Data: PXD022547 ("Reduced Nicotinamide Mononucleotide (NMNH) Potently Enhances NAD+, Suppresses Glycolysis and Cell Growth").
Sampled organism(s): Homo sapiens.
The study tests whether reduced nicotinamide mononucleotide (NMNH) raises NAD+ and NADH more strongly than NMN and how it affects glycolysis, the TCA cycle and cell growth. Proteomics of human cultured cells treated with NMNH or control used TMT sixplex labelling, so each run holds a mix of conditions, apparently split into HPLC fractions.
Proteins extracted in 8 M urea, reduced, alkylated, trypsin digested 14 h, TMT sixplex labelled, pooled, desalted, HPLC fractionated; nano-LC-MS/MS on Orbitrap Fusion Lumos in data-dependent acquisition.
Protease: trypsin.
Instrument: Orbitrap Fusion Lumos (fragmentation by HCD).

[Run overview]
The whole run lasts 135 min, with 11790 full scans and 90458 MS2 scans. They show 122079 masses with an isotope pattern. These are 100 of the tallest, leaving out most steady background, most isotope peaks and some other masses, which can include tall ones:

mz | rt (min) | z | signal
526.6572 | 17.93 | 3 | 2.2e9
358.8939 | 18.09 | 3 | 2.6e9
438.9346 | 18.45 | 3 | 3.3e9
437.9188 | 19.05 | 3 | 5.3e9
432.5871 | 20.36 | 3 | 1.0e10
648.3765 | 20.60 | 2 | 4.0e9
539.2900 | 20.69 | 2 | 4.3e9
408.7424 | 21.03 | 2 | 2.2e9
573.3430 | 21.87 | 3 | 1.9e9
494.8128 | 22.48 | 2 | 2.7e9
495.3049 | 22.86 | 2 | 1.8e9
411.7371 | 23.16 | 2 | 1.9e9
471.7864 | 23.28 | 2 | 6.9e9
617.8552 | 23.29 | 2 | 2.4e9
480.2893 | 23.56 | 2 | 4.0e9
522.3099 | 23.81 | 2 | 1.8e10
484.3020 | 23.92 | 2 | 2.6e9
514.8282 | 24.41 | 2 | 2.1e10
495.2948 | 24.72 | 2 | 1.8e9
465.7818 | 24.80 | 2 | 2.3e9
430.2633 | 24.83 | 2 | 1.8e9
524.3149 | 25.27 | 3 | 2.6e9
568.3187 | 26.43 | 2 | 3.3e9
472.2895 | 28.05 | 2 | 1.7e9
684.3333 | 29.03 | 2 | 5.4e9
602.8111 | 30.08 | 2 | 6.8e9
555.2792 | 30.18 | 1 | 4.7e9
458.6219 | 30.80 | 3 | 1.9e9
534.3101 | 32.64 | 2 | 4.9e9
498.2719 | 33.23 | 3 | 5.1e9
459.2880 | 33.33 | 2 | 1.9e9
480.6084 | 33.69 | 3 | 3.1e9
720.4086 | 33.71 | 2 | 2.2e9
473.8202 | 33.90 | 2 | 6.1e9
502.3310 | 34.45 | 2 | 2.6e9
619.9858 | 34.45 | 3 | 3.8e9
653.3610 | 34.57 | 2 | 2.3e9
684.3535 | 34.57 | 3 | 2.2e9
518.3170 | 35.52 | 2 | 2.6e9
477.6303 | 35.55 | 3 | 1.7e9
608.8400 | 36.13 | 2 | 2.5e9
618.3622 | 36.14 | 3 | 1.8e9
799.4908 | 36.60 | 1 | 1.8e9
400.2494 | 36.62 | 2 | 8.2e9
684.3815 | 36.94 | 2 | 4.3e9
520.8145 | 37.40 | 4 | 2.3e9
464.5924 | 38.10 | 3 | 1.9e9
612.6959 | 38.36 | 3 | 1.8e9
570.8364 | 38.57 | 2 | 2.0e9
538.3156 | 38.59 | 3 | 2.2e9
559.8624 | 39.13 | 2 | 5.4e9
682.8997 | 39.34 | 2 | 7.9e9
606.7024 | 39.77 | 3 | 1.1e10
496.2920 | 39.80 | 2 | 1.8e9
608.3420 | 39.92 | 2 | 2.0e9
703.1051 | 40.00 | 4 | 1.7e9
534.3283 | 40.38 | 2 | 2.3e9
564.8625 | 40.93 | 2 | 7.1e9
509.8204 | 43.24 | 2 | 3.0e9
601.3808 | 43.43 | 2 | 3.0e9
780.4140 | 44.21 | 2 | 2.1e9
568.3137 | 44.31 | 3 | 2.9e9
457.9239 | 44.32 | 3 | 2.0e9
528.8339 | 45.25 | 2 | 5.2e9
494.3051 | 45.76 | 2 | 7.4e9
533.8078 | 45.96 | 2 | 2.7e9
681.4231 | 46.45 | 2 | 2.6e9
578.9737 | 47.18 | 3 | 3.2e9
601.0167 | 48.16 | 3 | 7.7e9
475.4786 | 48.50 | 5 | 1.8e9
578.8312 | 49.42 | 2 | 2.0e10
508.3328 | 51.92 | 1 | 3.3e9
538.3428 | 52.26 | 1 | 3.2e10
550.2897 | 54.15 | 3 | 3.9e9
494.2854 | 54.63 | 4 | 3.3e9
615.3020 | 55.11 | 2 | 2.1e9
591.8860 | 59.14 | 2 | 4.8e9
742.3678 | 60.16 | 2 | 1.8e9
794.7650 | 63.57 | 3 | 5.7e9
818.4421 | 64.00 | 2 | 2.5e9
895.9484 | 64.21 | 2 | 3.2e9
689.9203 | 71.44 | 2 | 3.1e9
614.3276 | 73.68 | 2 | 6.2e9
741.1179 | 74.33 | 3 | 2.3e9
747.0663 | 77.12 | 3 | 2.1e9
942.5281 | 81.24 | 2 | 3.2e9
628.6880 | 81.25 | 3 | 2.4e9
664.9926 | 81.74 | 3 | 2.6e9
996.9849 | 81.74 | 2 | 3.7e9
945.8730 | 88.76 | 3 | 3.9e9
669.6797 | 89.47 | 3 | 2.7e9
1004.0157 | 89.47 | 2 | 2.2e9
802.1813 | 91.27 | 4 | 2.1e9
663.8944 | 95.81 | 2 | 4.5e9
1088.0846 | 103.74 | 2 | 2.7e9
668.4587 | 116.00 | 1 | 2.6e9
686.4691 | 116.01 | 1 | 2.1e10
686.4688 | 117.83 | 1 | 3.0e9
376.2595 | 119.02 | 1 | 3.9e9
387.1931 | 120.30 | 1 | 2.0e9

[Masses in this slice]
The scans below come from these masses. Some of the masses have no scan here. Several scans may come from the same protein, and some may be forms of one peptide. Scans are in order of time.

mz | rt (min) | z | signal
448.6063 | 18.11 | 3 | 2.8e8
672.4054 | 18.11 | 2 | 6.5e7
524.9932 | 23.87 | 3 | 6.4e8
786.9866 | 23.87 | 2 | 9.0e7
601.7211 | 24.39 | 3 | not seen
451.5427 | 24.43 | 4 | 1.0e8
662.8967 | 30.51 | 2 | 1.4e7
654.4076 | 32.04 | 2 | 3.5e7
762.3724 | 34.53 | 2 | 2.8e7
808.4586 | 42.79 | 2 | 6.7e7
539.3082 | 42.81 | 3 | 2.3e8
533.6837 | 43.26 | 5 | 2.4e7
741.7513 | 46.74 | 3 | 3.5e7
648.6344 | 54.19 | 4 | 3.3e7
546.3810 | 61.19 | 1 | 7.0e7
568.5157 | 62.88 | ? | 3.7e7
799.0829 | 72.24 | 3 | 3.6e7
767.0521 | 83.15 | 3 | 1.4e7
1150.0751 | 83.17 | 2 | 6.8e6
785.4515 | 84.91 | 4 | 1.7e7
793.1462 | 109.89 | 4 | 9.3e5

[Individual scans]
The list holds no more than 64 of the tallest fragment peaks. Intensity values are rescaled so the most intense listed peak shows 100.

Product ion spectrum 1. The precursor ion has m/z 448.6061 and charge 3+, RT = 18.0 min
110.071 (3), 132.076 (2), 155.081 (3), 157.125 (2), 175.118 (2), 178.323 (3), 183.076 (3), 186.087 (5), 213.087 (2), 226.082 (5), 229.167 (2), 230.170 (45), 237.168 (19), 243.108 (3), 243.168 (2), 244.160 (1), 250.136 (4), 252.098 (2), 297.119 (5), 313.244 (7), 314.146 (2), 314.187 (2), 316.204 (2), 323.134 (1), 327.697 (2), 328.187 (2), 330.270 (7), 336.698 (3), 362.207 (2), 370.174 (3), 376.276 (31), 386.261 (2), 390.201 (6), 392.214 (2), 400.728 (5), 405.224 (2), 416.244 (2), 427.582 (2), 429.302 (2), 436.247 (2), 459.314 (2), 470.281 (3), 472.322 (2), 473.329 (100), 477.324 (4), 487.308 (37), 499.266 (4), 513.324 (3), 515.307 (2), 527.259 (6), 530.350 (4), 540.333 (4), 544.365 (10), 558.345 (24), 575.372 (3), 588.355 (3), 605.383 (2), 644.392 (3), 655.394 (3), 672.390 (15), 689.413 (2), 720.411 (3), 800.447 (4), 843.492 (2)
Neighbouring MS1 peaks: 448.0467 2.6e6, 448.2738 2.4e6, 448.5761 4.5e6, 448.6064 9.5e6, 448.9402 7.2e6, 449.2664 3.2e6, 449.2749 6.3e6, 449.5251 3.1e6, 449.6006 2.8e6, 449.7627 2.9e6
What it could be: {"K[TMT6plex]EANQAPK[TMT6plex]": "80%", "none of these": "20%"}
Assignments: AN internal = 186.087, cleaved tag = 230.170, y2++ = 237.168, NQ internal = 243.108, b2++ = 244.160, ANQ internal = 314.146, b4-NH3++ = 328.187, a1 = 330.270, b4++ = 336.698, y1 = 376.276, b5-NH3++ = 392.214, b5++ = 400.728, b6++ = 436.247, a2 = 459.314, b2-NH3 = 470.281, y2 = 473.329, b2 = 487.308, a3 = 530.350, b3-H2O = 540.333, y3 = 544.365, b3 = 558.345, a4 = 644.392, y4-NH3 = 655.394, b4 = 672.390, b5 = 800.447

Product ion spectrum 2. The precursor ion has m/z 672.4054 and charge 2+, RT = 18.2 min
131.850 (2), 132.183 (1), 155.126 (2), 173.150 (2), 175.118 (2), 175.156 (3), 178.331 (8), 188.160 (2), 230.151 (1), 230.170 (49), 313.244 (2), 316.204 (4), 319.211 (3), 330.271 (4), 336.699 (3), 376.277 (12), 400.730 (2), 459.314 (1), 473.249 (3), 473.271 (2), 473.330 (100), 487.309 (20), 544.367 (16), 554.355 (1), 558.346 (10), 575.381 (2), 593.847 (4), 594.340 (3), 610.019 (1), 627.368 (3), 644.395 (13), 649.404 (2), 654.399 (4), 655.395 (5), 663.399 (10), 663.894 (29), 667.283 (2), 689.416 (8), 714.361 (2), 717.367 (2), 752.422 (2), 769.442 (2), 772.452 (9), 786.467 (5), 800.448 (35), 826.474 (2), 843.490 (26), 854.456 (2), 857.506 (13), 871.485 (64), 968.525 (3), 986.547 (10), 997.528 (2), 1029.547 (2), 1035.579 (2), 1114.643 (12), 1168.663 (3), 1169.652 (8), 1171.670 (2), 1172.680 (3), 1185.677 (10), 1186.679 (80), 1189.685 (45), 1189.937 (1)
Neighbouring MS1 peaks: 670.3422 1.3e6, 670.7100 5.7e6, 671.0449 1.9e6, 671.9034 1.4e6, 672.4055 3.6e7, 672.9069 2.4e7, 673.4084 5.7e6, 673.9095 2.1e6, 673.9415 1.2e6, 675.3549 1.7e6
What it could be: {"K[TMT6plex]EANQAPK[TMT6plex]": "70%", "[TMT6plex]-KEANQAPK[TMT6plex]": "20%"}
The fragments leave the site open.
Assignments for the first candidate: cleaved tag = 230.170, a1 = 330.271, b4++ = 336.699, y1 = 376.277, b5++ = 400.730, a2 = 459.314, y2 = 473.330, b2 = 487.309, y3 = 544.367, b3 = 558.346, y4-NH3 = 655.395, precursor-H2O++ = 663.399, precursor-NH3++ = 663.894, y5-NH3 = 769.442, a5 = 772.452, y5 = 786.467, b5 = 800.448, a6 = 843.490, b6-NH3 = 854.456, y6 = 857.506, b6 = 871.485, y7 = 986.547

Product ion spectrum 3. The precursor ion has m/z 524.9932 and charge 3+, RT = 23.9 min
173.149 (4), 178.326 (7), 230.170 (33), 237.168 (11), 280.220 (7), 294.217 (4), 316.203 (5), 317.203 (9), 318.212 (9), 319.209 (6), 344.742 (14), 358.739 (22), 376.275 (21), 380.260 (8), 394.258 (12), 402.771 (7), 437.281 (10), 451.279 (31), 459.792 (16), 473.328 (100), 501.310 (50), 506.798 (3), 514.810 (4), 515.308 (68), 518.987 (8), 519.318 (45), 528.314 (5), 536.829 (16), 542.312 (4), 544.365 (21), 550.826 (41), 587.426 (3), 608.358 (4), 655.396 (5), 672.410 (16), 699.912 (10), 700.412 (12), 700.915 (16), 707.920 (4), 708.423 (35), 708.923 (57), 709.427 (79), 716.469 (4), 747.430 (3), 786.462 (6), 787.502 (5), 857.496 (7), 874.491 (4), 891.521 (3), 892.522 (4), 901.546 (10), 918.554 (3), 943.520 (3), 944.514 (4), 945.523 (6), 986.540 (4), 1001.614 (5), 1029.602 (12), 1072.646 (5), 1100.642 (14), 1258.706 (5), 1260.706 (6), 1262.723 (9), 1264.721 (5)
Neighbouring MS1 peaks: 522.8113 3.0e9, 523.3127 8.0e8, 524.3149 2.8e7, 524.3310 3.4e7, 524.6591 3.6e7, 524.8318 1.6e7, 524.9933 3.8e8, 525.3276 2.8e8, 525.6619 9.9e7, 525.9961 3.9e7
What it could be: {"[TMT6plex]-K[TMT6plex]EANQAPK[TMT6plex]": "99%"}
Assignments: cleaved tag = 230.170, y2++ = 237.168, b1++ = 294.217, b2++ = 358.739, y1 = 376.275, b3++ = 394.258, b4++ = 451.279, y2 = 473.328, b5-NH3++ = 506.798, b5++ = 515.308, precursor-H2O+++ = 518.987, precursor-NH3+++ = 519.318, b6-NH3++ = 542.312, y3 = 544.365, b6++ = 550.826, b1 = 587.426, y4-NH3 = 655.396, b2 = 716.469, y5 = 786.462, b3 = 787.502, y6 = 857.496, b4 = 901.546, y7 = 986.540, a5 = 1001.614, b5 = 1029.602, a6 = 1072.646, b6 = 1100.642

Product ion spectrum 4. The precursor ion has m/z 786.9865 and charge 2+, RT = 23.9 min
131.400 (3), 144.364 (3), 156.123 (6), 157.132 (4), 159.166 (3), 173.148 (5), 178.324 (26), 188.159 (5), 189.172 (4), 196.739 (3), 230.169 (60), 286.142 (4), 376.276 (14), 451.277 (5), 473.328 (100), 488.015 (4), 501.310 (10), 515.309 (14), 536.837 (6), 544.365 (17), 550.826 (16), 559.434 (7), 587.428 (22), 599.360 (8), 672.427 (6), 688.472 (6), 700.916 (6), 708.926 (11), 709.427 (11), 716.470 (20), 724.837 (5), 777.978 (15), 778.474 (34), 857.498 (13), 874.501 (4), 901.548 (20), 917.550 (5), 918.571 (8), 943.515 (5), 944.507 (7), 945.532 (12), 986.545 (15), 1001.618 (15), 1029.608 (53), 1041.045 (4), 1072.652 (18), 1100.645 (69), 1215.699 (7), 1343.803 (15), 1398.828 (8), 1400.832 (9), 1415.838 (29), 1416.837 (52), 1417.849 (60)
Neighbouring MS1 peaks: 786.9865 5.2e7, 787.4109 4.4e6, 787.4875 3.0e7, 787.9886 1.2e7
The same neutral mass as scan 3, in a different charge state and at about the same time. The peaks in common include that scan's b5++, b6, b6++, y1, y2, y3, y6 and y7.
What it could be: {"[TMT6plex]-K[TMT6plex]EANQAPK[TMT6plex]": "99%"}
Assignments: cleaved tag = 230.169, y1 = 376.276, b4++ = 451.277, y2 = 473.328, b5++ = 515.309, y3 = 544.365, b6++ = 550.826, a1 = 559.434, b1 = 587.428, y4 = 672.427, a2 = 688.472, b2 = 716.470, precursor-H2O++ = 777.978, precursor-NH3++ = 778.474, y6 = 857.498, b4 = 901.548, y7 = 986.545, a5 = 1001.618, b5 = 1029.608, a6 = 1072.652, b6 = 1100.645

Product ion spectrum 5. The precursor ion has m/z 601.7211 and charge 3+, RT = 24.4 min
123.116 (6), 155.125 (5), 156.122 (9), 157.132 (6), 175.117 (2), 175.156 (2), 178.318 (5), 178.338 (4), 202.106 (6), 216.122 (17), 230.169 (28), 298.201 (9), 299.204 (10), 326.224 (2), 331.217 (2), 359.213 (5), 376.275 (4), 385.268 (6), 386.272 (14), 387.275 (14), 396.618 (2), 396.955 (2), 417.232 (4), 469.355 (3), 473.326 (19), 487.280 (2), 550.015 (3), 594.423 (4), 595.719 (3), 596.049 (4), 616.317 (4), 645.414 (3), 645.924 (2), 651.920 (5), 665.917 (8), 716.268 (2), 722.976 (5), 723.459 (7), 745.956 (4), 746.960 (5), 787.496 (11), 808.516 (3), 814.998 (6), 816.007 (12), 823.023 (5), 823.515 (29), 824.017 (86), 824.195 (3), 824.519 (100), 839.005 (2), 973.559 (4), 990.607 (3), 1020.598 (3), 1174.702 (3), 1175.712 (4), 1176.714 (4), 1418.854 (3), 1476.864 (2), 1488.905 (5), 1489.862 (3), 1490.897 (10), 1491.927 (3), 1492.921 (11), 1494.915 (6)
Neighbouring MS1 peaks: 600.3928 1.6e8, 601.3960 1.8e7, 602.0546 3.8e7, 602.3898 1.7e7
What it could be: {"[TMT6plex]-EQEK[TMT6plex]K[TMT6plex]PK[TMT6plex]": "90%"}
Assignments: cleaved tag = 230.169, a1 = 331.217, b1 = 359.213, y1 = 376.275, y4+++ = 396.618, y4+++ M+1 = 396.955, y2 = 473.326, b2 = 487.280, y4++ = 594.423, precursor-H2O+++ = 595.719, precursor-NH3+++ = 596.049, b3 = 616.317, b5++ = 665.917, y6++ = 722.976, b4 = 973.559

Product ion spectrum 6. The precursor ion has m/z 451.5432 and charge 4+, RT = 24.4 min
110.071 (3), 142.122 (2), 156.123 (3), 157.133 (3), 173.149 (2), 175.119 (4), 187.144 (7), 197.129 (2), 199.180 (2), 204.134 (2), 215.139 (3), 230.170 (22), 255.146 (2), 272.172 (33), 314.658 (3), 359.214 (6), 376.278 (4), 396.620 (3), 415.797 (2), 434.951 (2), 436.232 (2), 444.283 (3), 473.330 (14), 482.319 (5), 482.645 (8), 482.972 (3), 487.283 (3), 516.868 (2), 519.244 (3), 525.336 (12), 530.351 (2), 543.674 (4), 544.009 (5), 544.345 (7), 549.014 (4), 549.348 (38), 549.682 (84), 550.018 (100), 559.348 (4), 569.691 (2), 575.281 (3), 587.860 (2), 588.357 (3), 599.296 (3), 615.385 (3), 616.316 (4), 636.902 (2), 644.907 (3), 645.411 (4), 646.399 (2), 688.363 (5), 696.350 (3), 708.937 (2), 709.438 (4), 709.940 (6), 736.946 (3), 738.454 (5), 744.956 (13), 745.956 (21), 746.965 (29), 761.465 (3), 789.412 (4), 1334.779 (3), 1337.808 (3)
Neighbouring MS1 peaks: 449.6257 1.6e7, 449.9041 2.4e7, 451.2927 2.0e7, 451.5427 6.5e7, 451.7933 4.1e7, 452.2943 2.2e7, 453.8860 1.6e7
Same neutral mass as scan 5, in a different charge state and at about the same time. Recurring here: that scan's b1, b3, y1, y2 and y4+++.
What it could be: {"[TMT6plex]-EQEK[TMT6plex]K[TMT6plex]PK[TMT6plex]": "80%", "none of these": "20%"}
Assignments: cleaved tag = 230.170, b1 = 359.214, y1 = 376.278, y4+++ = 396.620, y3++ = 415.797, b5+++ = 444.283, y2 = 473.330, y6+++ = 482.319, b3 = 616.316

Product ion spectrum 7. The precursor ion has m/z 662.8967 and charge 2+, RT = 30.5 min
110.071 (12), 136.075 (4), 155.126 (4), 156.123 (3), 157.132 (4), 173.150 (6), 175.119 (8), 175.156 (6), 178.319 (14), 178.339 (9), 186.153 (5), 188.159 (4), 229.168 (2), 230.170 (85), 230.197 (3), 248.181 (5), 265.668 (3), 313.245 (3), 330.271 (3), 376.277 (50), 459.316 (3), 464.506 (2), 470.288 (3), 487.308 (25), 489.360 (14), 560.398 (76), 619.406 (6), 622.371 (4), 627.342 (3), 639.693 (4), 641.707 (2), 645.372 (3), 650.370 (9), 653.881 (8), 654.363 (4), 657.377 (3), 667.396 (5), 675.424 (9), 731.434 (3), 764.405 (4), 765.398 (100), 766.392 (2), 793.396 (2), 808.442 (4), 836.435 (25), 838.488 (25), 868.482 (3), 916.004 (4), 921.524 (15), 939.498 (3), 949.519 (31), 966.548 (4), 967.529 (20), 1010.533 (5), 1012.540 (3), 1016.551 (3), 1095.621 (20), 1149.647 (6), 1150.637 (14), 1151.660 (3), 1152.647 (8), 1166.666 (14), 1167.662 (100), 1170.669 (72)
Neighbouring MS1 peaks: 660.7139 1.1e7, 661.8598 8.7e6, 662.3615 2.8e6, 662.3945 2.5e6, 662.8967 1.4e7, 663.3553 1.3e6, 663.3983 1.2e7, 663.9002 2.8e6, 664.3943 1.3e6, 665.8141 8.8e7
What it could be: {"K[TMT6plex]EYDALK[TMT6plex]": "50%", "[TMT6plex]-KEYDALK[TMT6plex]": "40%"}
The fragments leave the site open.
Assignments for the first candidate: imm(Y) = 136.075, cleaved tag = 230.170, a1 = 330.271, y1 = 376.277, a2 = 459.316, b2 = 487.308, y2 = 489.360, y3 = 560.398, a3 = 622.371, b3 = 650.370, y4 = 675.424, b4 = 765.398, a5 = 808.442, b5 = 836.435, y5 = 838.488, a6 = 921.524, b6 = 949.519, y6 = 967.529

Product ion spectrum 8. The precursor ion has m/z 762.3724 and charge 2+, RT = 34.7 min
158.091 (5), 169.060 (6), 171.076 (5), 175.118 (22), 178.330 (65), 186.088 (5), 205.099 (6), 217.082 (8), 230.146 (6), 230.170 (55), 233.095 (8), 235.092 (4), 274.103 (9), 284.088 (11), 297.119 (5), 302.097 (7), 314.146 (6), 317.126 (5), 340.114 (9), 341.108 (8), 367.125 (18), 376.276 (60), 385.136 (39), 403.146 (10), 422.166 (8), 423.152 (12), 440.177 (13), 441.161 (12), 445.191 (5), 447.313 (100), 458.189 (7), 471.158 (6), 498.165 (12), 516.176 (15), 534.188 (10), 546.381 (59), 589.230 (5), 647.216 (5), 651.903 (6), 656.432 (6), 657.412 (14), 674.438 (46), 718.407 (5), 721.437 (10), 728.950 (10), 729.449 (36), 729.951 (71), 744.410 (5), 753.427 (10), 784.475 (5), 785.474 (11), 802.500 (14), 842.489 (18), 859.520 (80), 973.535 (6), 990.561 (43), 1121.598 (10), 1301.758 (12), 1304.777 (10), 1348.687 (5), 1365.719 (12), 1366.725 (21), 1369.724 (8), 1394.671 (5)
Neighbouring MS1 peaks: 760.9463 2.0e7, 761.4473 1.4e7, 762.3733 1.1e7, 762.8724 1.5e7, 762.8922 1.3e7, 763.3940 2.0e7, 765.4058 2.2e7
What it could be: {"EGDTMMGQQVAK[TMT6plex]": "99%"}
Assignments: GQ-CO internal = 158.091, b2-H2O = 169.060, GQ internal = 186.088, TM-CO internal = 205.099, DT internal = 217.082, cleaved tag = 230.170, TM internal = 233.095, a3 = 274.103, b3-H2O = 284.088, b3 = 302.097, GQQ internal = 314.146, MGQ internal = 317.126, y1 = 376.276, b4-H2O = 385.136, b4 = 403.146, y2 = 447.313, b5-H2O = 516.176, b5 = 534.188, y3 = 546.381, b6-H2O = 647.216, y4-H2O = 656.432, y4-NH3 = 657.412, y4 = 674.438, y5-NH3 = 785.474, y5 = 802.500, y6-NH3 = 842.489, y6 = 859.520, y7-NH3 = 973.535, y7 = 990.561, y8 = 1121.598

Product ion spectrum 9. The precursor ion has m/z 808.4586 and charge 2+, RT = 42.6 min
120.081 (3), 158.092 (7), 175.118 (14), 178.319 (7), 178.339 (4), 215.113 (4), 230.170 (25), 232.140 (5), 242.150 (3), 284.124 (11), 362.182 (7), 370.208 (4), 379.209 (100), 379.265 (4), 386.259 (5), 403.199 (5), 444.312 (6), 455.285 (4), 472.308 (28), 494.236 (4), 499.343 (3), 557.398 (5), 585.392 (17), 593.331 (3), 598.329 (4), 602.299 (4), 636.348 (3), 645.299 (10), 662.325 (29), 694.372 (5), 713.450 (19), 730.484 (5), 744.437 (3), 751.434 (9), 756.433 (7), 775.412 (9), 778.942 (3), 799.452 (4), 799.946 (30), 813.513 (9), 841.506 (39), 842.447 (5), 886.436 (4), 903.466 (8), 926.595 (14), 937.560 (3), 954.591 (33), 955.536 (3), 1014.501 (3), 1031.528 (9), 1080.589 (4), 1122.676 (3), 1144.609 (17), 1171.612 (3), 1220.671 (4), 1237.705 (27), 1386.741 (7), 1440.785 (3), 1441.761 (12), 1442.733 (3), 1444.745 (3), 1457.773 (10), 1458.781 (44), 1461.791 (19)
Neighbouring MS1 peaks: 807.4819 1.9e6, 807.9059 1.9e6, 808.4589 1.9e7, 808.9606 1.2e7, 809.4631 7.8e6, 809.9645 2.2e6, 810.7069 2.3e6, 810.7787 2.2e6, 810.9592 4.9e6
What it could be: {"NK[TMT6plex]LQQLPADFGR": "99%"}
Assignments: imm(F) = 120.081, y1-NH3 = 158.092, y1 = 175.118, y2-NH3 = 215.113, cleaved tag = 230.170, y2 = 232.140, LQ internal = 242.150, PAD internal = 284.124, y3-NH3 = 362.182, LQQ internal = 370.208, y3 = 379.209, a2 = 444.312, b2-NH3 = 455.285, b2 = 472.308, y4 = 494.236, a3 = 557.398, b3 = 585.392, y6-NH3 = 645.299, y6 = 662.325, b4 = 713.450, y11++ = 751.434, y7 = 775.412, precursor-H2O++ = 799.452, precursor-NH3++ = 799.946, a5 = 813.513, b5 = 841.506, y8-NH3 = 886.436, y8 = 903.466, a6 = 926.595, b6-NH3 = 937.560, b6 = 954.591, y9-NH3 = 1014.501, y9 = 1031.528, b8 = 1122.676, y10 = 1144.609, b9-NH3 = 1220.671, b9 = 1237.705

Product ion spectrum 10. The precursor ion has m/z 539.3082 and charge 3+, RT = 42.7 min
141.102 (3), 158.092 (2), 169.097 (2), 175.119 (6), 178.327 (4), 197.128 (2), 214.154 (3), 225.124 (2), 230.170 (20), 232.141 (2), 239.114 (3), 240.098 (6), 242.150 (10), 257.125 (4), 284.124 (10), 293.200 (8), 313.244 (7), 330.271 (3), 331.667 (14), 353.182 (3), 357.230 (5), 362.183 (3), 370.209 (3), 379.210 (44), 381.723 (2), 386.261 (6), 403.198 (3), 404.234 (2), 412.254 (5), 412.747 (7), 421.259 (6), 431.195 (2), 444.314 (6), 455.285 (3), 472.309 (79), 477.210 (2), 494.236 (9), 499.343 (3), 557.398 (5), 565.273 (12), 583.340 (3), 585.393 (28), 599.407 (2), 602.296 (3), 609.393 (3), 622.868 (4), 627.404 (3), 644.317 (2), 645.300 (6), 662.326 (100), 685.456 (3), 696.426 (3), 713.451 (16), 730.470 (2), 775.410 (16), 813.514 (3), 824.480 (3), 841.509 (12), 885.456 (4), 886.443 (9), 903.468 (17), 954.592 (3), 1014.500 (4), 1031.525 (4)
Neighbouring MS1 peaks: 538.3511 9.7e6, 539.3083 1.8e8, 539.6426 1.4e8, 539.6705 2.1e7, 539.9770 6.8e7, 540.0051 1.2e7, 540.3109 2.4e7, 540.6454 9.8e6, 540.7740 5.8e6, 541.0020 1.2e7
Same neutral mass as scan 9, at another charge and at about the same time. Shared peaks include that scan's y1, y2, y3, y4, y6, y7, y8 and y9.
What it could be: {"NK[TMT6plex]LQQLPADFGR": "99%"}
Assignments: PA-CO internal = 141.102, y1-NH3 = 158.092, PA internal = 169.097, y1 = 175.119, LQ-CO internal = 214.154, cleaved tag = 230.170, y2 = 232.141, LQ internal = 242.150, QQ internal = 257.125, PAD internal = 284.124, b3++ = 293.200, y6++ = 331.667, b4++ = 357.230, y3-NH3 = 362.183, LQQ internal = 370.209, y3 = 379.210, b5-H2O++ = 412.254, b5-NH3++ = 412.747, b5++ = 421.259, PADF internal = 431.195, a2 = 444.314, b2-NH3 = 455.285, b2 = 472.309, y4-NH3 = 477.210, y4 = 494.236, a3 = 557.398, y5 = 565.273, b3 = 585.393, K[TMT6plex]LQ internal = 599.407, y6-H2O = 644.317, y6-NH3 = 645.300, y6 = 662.326, a4 = 685.456, b4-NH3 = 696.426, b4 = 713.451, y7 = 775.410, a5 = 813.514, b5-NH3 = 824.480, b5 = 841.509, y8-H2O = 885.456, y8-NH3 = 886.443, y8 = 903.468, b6 = 954.592, y9-NH3 = 1014.500, y9 = 1031.525

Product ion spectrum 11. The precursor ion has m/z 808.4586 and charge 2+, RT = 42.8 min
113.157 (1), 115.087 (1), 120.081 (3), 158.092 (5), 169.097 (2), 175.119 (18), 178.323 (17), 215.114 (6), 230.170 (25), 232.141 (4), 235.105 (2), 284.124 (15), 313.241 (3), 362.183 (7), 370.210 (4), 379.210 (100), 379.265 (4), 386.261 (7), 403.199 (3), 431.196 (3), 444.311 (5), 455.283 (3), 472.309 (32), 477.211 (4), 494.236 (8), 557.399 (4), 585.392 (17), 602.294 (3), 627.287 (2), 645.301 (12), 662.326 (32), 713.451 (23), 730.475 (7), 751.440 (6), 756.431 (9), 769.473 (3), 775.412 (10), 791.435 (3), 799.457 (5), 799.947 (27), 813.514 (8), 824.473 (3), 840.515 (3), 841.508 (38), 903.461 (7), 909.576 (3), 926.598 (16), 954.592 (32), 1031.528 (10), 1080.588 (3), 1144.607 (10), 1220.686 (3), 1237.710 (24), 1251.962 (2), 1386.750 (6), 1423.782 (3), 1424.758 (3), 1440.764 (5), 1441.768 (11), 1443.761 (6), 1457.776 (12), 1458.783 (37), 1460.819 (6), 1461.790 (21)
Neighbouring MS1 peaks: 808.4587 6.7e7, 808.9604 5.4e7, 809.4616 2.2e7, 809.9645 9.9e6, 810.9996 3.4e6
The same precursor as scan 9 and at about the same time. Shared peaks include scan 9's y3, y4, y6, y7, y8, y9, y10 and y11++.
What it could be: {"NK[TMT6plex]LQQLPADFGR": "99%"}
Assignments: imm(F) = 120.081, y1-NH3 = 158.092, PA internal = 169.097, y1 = 175.119, y2-NH3 = 215.114, cleaved tag = 230.170, y2 = 232.141, PAD internal = 284.124, y3-NH3 = 362.183, LQQ internal = 370.210, y3 = 379.210, PADF internal = 431.196, a2 = 444.311, b2-NH3 = 455.283, b2 = 472.309, y4-NH3 = 477.211, y4 = 494.236, a3 = 557.399, b3 = 585.392, y6-NH3 = 645.301, y6 = 662.326, b4 = 713.451, y11++ = 751.440, y7 = 775.412, precursor-H2O++ = 799.457, precursor-NH3++ = 799.947, a5 = 813.514, b5 = 841.508, y8 = 903.461, a6 = 926.598, b6 = 954.592, y9 = 1031.528, y10 = 1144.607, b9-NH3 = 1220.686, b9 = 1237.710, b11-H2O = 1423.782

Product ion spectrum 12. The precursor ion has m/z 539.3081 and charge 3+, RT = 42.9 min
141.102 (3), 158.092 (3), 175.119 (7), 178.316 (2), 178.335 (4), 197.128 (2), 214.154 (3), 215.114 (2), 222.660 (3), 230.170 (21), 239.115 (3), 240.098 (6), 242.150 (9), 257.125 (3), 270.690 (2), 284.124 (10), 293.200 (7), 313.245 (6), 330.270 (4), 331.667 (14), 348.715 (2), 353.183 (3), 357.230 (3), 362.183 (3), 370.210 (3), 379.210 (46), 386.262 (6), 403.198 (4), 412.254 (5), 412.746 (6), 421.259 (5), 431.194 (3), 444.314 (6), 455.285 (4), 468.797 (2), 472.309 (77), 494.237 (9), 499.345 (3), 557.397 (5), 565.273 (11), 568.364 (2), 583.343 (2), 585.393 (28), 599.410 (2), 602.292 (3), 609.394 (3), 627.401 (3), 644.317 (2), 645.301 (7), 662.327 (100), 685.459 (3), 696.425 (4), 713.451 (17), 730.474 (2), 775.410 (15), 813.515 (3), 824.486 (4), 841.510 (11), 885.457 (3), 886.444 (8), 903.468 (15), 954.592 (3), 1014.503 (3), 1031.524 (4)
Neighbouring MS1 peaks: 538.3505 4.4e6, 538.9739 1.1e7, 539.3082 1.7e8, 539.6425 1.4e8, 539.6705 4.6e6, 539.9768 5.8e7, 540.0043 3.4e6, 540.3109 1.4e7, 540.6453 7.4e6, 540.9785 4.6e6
Same neutral mass as scan 9, in a different charge state and at about the same time. The peaks in common include scan 9's b6, y1, y3, y4, y6, y7, y8 and y9.
What it could be: {"NK[TMT6plex]LQQLPADFGR": "99%"}
Assignments: y1-NH3 = 158.092, y1 = 175.119, LQ-CO internal = 214.154, y2-NH3 = 215.114, cleaved tag = 230.170, LQ internal = 242.150, QQ internal = 257.125, PAD internal = 284.124, b3++ = 293.200, y6++ = 331.667, b4-NH3++ = 348.715, b4++ = 357.230, y3-NH3 = 362.183, LQQ internal = 370.210, y3 = 379.210, b5-H2O++ = 412.254, b5-NH3++ = 412.746, b5++ = 421.259, PADF internal = 431.194, a2 = 444.314, b2-NH3 = 455.285, b6-H2O++ = 468.797, b2 = 472.309, y4 = 494.237, a3 = 557.397, y5 = 565.273, b3-NH3 = 568.364, b3 = 585.393, K[TMT6plex]LQ internal = 599.410, y6-H2O = 644.317, y6-NH3 = 645.301, y6 = 662.327, a4 = 685.459, b4-NH3 = 696.425, b4 = 713.451, y7 = 775.410, a5 = 813.515, b5-NH3 = 824.486, b5 = 841.510, y8-H2O = 885.457, y8-NH3 = 886.444, y8 = 903.468, b6 = 954.592, y9-NH3 = 1014.503, y9 = 1031.524

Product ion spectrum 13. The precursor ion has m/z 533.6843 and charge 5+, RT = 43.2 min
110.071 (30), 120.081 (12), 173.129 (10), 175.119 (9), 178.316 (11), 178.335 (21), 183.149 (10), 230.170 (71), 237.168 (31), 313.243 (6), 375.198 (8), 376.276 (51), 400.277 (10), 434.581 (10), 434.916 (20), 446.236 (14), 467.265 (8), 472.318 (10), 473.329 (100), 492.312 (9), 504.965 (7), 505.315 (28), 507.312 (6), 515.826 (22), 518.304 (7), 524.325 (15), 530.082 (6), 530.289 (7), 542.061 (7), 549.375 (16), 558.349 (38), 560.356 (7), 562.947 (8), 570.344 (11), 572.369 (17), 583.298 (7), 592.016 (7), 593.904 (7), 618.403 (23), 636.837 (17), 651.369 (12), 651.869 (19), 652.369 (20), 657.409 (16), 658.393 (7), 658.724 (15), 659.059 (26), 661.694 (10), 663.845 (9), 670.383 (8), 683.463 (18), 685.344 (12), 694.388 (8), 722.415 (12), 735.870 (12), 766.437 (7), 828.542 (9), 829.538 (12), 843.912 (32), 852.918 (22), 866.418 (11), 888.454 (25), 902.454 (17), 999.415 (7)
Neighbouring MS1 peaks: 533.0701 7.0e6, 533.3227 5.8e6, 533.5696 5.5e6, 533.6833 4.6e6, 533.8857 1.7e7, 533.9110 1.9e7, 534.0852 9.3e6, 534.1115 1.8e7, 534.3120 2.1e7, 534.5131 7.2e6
What it could be: {"[TMT6plex]-K[TMT6plex]GWLSLHTGNLDGEDHAAER": "90%"}
Assignments: imm(H) = 110.071, y1 = 175.119, cleaved tag = 230.170, y3 = 375.198, y4 = 446.236, b5-NH3++ = 507.312, b5++ = 515.826, b10+++ = 518.304, precursor-H2O^5 = 530.082, b6++ = 572.369, y5 = 583.298, y9 = 999.415

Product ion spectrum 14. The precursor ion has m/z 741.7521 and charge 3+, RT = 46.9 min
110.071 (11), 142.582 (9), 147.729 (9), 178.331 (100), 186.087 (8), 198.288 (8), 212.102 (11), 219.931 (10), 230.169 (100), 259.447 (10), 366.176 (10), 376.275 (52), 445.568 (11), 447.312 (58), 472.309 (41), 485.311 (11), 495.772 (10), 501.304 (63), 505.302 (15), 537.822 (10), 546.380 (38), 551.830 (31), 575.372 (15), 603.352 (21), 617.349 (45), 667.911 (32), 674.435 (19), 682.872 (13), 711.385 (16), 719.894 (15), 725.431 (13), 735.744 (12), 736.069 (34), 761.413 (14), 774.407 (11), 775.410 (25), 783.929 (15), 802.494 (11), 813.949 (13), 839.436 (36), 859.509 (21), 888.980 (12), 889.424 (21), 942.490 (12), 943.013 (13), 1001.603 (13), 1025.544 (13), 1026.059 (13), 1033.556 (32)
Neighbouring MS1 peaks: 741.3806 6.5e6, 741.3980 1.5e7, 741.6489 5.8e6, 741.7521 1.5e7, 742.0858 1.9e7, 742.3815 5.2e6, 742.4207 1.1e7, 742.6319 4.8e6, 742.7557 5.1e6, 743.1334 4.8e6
Compared with scan 8, the neutral mass is about 699.50 Da heavier. Recurring here: scan 8's y1, y2, y3, y4, y5 and y6. Shifted by that mass: scan 8's b3 to 1001.603 (b5 here).
What it could be: {"[TMT6plex]-LK[TMT6plex]EGDTMMGQQVAK[TMT6plex]": "99%"}
Assignments: GQ internal = 186.087, cleaved tag = 230.169, y1 = 376.275, y2 = 447.312, b5++ = 501.304, y3 = 546.380, b6++ = 551.830, b7++ = 617.349, y4 = 674.435, b8++ = 682.872, b9++ = 711.385, precursor-H2O+++ = 735.744, precursor-NH3+++ = 736.069, b10++ = 775.410, y5 = 802.494, b11++ = 839.436, y6 = 859.509, b12++ = 888.980, b5 = 1001.603

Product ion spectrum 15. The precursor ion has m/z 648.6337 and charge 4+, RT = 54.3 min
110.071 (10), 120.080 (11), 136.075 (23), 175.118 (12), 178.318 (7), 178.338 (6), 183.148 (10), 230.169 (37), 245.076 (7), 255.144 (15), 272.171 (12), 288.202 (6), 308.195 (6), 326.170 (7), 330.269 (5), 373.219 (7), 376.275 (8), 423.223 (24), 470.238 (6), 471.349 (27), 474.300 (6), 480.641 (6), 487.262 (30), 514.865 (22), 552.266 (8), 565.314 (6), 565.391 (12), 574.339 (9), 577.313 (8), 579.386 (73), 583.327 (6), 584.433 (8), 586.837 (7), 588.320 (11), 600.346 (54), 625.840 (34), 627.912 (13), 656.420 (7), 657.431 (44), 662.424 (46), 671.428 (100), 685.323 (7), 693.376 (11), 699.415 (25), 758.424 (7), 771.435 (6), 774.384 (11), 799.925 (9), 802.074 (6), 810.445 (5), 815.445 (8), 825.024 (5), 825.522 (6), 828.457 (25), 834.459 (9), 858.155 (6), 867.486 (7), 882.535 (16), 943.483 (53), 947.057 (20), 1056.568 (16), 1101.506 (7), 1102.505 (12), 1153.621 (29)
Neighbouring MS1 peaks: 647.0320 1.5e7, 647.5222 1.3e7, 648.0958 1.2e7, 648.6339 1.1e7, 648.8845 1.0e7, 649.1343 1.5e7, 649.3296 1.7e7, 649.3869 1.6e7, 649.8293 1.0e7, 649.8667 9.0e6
What it could be: {"K[TMT6plex]LLSK[TMT6plex]EPSPPIDEVINTPR": "65%", "[TMT6plex]-KLLSK[TMT6plex]EPSPPIDEVINTPR": "30%"}
The fragments leave the site open.
Assignments for the first candidate: y1 = 175.118, cleaved tag = 230.169, DE internal = 245.076, y2-NH3 = 255.144, y2 = 272.171, PPI internal = 308.195, PID internal = 326.170, a1 = 330.269, y3 = 373.219, PPID internal = 423.223, y4-NH3 = 470.238, b2 = 471.349, y4 = 487.262, b5++ = 514.865, PPIDE internal = 552.266, SK[TMT6plex]E internal = 574.339, y10++ = 577.313, b6++ = 579.386, b3 = 584.433, y5 = 600.346, y11++ = 625.840, b7++ = 627.912, b8-H2O++ = 662.424, b8++ = 671.428, y6 = 699.415, y7-H2O = 810.445, b11++ = 825.024, b11++ M+1 = 825.522, y7 = 828.457, b12++ = 882.535, y8 = 943.483, b13++ = 947.057, y9 = 1056.568, y10 = 1153.621

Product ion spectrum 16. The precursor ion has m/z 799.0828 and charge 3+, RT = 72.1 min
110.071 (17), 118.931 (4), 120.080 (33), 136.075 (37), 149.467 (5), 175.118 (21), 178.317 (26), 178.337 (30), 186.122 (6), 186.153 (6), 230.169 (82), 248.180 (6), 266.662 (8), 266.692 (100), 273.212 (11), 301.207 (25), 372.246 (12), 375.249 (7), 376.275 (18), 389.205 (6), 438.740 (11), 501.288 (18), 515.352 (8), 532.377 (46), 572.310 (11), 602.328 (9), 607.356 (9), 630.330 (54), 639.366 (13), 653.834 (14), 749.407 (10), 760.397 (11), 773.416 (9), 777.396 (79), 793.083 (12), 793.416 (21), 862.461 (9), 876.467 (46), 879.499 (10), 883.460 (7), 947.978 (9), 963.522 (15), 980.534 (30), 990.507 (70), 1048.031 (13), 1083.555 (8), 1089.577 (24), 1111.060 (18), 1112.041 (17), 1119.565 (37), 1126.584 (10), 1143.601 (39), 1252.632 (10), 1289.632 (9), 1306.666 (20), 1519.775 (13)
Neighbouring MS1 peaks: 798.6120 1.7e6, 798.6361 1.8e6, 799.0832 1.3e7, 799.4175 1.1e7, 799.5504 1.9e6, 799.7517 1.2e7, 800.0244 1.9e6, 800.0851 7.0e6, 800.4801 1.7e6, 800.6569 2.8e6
What it could be: {"[TMT6plex]-AAEEFVNVYYTTMDK[TMT6plex]R": "99%"}
Assignments: imm(F) = 120.080, imm(Y) = 136.075, y1 = 175.118, cleaved tag = 230.169, y2++ = 266.692, a1 = 273.212, b1 = 301.207, b2 = 372.246, b3 = 501.288, y2-NH3 = 515.352, y2 = 532.377, y7++ = 572.310, b4 = 630.330, y8++ = 653.834, a5 = 749.407, y10++ = 760.397, b5 = 777.396, precursor-H2O+++ = 793.083, precursor-NH3+++ = 793.416, y5-NH3 = 862.461, b6 = 876.467, y5 = 879.499, y12++ = 883.460, y13++ = 947.978, y6-NH3 = 963.522, y6 = 980.534, b7 = 990.507, y15++ = 1048.031, b8 = 1089.577, b15++ = 1111.060, y7-NH3 = 1126.584, y7 = 1143.601, b9 = 1252.632, y8-NH3 = 1289.632, y8 = 1306.666, y10 = 1519.775

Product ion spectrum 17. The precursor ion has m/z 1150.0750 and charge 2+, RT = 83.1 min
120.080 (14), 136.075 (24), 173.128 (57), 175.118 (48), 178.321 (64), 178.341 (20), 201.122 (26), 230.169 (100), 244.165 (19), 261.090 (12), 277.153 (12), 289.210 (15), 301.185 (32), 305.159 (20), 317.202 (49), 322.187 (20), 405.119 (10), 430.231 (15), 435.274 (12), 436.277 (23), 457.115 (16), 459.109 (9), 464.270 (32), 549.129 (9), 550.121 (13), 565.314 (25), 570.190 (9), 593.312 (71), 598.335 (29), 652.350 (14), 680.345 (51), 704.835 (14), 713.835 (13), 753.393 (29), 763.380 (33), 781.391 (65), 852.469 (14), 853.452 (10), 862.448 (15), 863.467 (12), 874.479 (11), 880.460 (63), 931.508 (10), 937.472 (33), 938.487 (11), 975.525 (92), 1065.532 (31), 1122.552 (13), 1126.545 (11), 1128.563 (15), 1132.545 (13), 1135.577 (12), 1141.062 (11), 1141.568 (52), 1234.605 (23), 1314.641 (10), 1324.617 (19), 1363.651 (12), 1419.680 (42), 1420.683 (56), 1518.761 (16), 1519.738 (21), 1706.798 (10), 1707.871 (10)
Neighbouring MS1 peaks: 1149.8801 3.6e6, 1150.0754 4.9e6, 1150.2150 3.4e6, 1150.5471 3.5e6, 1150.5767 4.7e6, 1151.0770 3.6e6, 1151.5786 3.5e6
What it could be: {"[TMT6plex]-SFESTVGQGSDTYIYIFR": "99%"}
Assignments: imm(F) = 120.080, imm(Y) = 136.075, TV-CO internal = 173.128, y1 = 175.118, TV internal = 201.122, cleaved tag = 230.169, YI internal = 277.153, a1 = 289.210, y2-NH3 = 305.159, b1 = 317.202, y2 = 322.187, y3 = 435.274, a2 = 436.277, b2 = 464.270, a3 = 565.314, b3 = 593.312, y4 = 598.335, a4 = 652.350, b4 = 680.345, a5 = 753.393, b5-H2O = 763.380, b5 = 781.391, a6 = 852.469, b6-H2O = 862.448, y6 = 874.479, b6 = 880.460, b7 = 937.472, y7 = 975.525, b8 = 1065.532, b9 = 1122.552, precursor-H2O++ = 1141.062, precursor-NH3++ = 1141.568, y10 = 1234.605, b11 = 1324.617, y12 = 1419.680, y12 M+1 = 1420.683, y13 = 1518.761

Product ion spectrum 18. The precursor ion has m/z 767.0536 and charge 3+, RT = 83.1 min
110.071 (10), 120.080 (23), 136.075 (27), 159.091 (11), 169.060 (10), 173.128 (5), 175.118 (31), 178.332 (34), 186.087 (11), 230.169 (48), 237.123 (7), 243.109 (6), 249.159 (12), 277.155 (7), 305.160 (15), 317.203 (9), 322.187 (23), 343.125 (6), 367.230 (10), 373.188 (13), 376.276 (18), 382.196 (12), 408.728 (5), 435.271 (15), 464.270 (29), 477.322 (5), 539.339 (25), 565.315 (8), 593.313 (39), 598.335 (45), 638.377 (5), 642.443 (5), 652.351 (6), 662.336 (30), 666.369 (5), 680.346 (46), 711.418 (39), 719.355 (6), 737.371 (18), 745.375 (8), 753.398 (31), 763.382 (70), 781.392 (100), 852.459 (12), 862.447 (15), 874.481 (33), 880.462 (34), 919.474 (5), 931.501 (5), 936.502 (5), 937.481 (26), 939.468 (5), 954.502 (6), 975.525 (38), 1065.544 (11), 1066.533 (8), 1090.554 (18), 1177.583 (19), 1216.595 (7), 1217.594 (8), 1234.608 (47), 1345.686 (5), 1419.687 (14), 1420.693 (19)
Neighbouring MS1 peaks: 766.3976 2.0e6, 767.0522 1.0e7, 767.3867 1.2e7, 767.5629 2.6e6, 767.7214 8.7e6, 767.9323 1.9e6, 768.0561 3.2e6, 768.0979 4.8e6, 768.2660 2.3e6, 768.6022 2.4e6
Same neutral mass as scan 17, in a different charge state and at about the same time. Recurring here: scan 17's y1, y2, y3, y4, y6, y7, y10 and y12.
What it could be: {"[TMT6plex]-SFESTVGQGSDTYIYIFR": "99%"}
Assignments: imm(F) = 120.080, imm(Y) = 136.075, y1 = 175.118, GQ internal = 186.087, cleaved tag = 230.169, GQG internal = 243.109, YI-CO internal = 249.159, YI internal = 277.155, y2-NH3 = 305.160, b1 = 317.203, y2 = 322.187, y3 = 435.271, b2 = 464.270, a3 = 565.315, b3 = 593.313, y4 = 598.335, a4 = 652.351, b4-H2O = 662.336, b4 = 680.346, y5 = 711.418, a5 = 753.398, b5-H2O = 763.382, b5 = 781.392, b6-H2O = 862.447, y6 = 874.481, b6 = 880.462, b7-H2O = 919.474, b7 = 937.481, y7 = 975.525, b8 = 1065.544, y8 = 1090.554, y9 = 1177.583, y10-H2O = 1216.595, y10-H2O M+1 = 1217.594, y10 = 1234.608, y12 = 1419.687, y12 M+1 = 1420.693

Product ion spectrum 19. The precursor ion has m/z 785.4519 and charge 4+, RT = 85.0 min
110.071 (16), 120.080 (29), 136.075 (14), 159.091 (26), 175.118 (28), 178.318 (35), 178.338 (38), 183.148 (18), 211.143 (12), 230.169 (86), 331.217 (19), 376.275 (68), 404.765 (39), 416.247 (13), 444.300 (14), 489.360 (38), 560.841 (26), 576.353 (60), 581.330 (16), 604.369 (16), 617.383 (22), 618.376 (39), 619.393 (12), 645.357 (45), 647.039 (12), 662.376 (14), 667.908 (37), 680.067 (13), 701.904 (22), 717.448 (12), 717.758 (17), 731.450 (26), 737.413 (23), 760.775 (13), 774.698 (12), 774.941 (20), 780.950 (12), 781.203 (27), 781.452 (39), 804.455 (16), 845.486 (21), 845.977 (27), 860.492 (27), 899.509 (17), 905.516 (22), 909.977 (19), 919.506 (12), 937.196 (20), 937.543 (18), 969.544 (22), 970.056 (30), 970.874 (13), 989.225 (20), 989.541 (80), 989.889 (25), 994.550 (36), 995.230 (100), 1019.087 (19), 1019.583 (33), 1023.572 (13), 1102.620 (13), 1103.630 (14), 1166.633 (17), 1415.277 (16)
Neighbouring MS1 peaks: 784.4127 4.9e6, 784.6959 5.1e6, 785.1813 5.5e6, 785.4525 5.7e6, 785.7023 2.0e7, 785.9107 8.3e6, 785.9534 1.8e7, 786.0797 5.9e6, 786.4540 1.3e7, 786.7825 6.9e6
What it could be: {"[TMT6plex]-TISSLEEIVEK[TMT6plex]QGDTIEYLK[TMT6plex]R": "99%"}
Assignments: imm(Y) = 136.075, y1 = 175.118, cleaved tag = 230.169, b1 = 331.217, y4++ = 404.765, b2 = 444.300, y7++ = 576.353, y9++ = 662.376, b5 = 731.450, precursor-H2O++++ = 780.950, precursor-NH3++++ = 781.203, precursor-NH3++++ M+1 = 781.452, b6 = 860.492, y12++ = 969.544, b7 = 989.541, b14++ = 994.550, y13++ = 1019.087, y13++ M+1 = 1019.583, b8 = 1102.620, b8 M+1 = 1103.630

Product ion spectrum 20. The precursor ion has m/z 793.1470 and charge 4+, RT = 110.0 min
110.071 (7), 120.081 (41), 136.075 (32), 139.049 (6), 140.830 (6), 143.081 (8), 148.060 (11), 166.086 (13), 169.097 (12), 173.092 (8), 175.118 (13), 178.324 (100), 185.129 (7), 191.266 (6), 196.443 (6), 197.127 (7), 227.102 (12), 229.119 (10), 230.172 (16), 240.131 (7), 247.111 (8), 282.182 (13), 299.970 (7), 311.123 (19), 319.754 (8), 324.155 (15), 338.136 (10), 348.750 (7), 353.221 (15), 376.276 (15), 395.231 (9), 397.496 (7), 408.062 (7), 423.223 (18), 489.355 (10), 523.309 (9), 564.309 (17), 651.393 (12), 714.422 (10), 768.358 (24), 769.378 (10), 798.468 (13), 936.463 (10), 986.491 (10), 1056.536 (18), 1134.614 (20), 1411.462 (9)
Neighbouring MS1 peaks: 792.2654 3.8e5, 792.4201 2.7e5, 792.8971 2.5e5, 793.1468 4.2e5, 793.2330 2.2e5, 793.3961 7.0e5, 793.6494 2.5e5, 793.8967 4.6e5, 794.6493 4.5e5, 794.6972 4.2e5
What it could be: no reliable match

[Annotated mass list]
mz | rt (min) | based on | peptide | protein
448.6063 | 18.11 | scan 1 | K[TMT6plex]EANQAPK[TMT6plex] (uncertain) | LRRC59, if the peptide is right
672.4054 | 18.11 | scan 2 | K[TMT6plex]EANQAPK[TMT6plex] (site uncertain) | LRRC59
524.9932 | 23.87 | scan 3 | [TMT6plex]-K[TMT6plex]EANQAPK[TMT6plex] | LRRC59
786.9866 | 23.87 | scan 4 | [TMT6plex]-K[TMT6plex]EANQAPK[TMT6plex] | LRRC59
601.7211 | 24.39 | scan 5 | [TMT6plex]-EQEK[TMT6plex]K[TMT6plex]PK[TMT6plex] | LRRC59
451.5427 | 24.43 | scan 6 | [TMT6plex]-EQEK[TMT6plex]K[TMT6plex]PK[TMT6plex] (uncertain) | LRRC59, if the peptide is right
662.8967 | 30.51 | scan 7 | K[TMT6plex]EYDALK[TMT6plex] (site uncertain) | LRRC59
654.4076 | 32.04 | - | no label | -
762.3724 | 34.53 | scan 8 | EGDTMMGQQVAK[TMT6plex] | PTGR1
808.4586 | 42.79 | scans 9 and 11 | NK[TMT6plex]LQQLPADFGR | LRRC59
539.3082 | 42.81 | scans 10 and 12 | NK[TMT6plex]LQQLPADFGR | LRRC59
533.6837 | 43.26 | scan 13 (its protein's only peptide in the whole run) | [TMT6plex]-K[TMT6plex]GWLSLHTGNLDGEDHAAER | MRPS24 (rests on one peptide)
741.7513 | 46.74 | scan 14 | [TMT6plex]-LK[TMT6plex]EGDTMMGQQVAK[TMT6plex] | PTGR1
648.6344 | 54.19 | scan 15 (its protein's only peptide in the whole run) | K[TMT6plex]LLSK[TMT6plex]EPSPPIDEVINTPR (site uncertain) | KPNA6 (rests on one peptide)
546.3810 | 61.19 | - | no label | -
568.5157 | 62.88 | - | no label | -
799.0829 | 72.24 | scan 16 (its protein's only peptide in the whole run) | [TMT6plex]-AAEEFVNVYYTTMDK[TMT6plex]R | NXT1 (rests on one peptide)
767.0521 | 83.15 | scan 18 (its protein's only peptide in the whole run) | [TMT6plex]-SFESTVGQGSDTYIYIFR | M6PR (rests on one peptide)
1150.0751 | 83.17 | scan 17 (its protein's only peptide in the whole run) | [TMT6plex]-SFESTVGQGSDTYIYIFR | M6PR (rests on one peptide)
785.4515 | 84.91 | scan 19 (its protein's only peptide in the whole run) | [TMT6plex]-TISSLEEIVEK[TMT6plex]QGDTIEYLK[TMT6plex]R | TMEM192 (rests on one peptide)
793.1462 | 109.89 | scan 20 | no label | -

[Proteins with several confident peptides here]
- Scans 2, 3, 4, 5, 7, 9, 10, 11 and 12: 4 peptides of Leucine-rich repeat-containing protein 59 (LRRC59, Q96AG4). These scans cover residues 72-83, 201-207 and 212-226 of its 307 residues. Scans 1 and 6 may belong here too.
- Scans 8 and 14: 2 peptides of Prostaglandin reductase 1 (PTGR1, Q14914). These scans cover residues 57-70 of its 329 residues.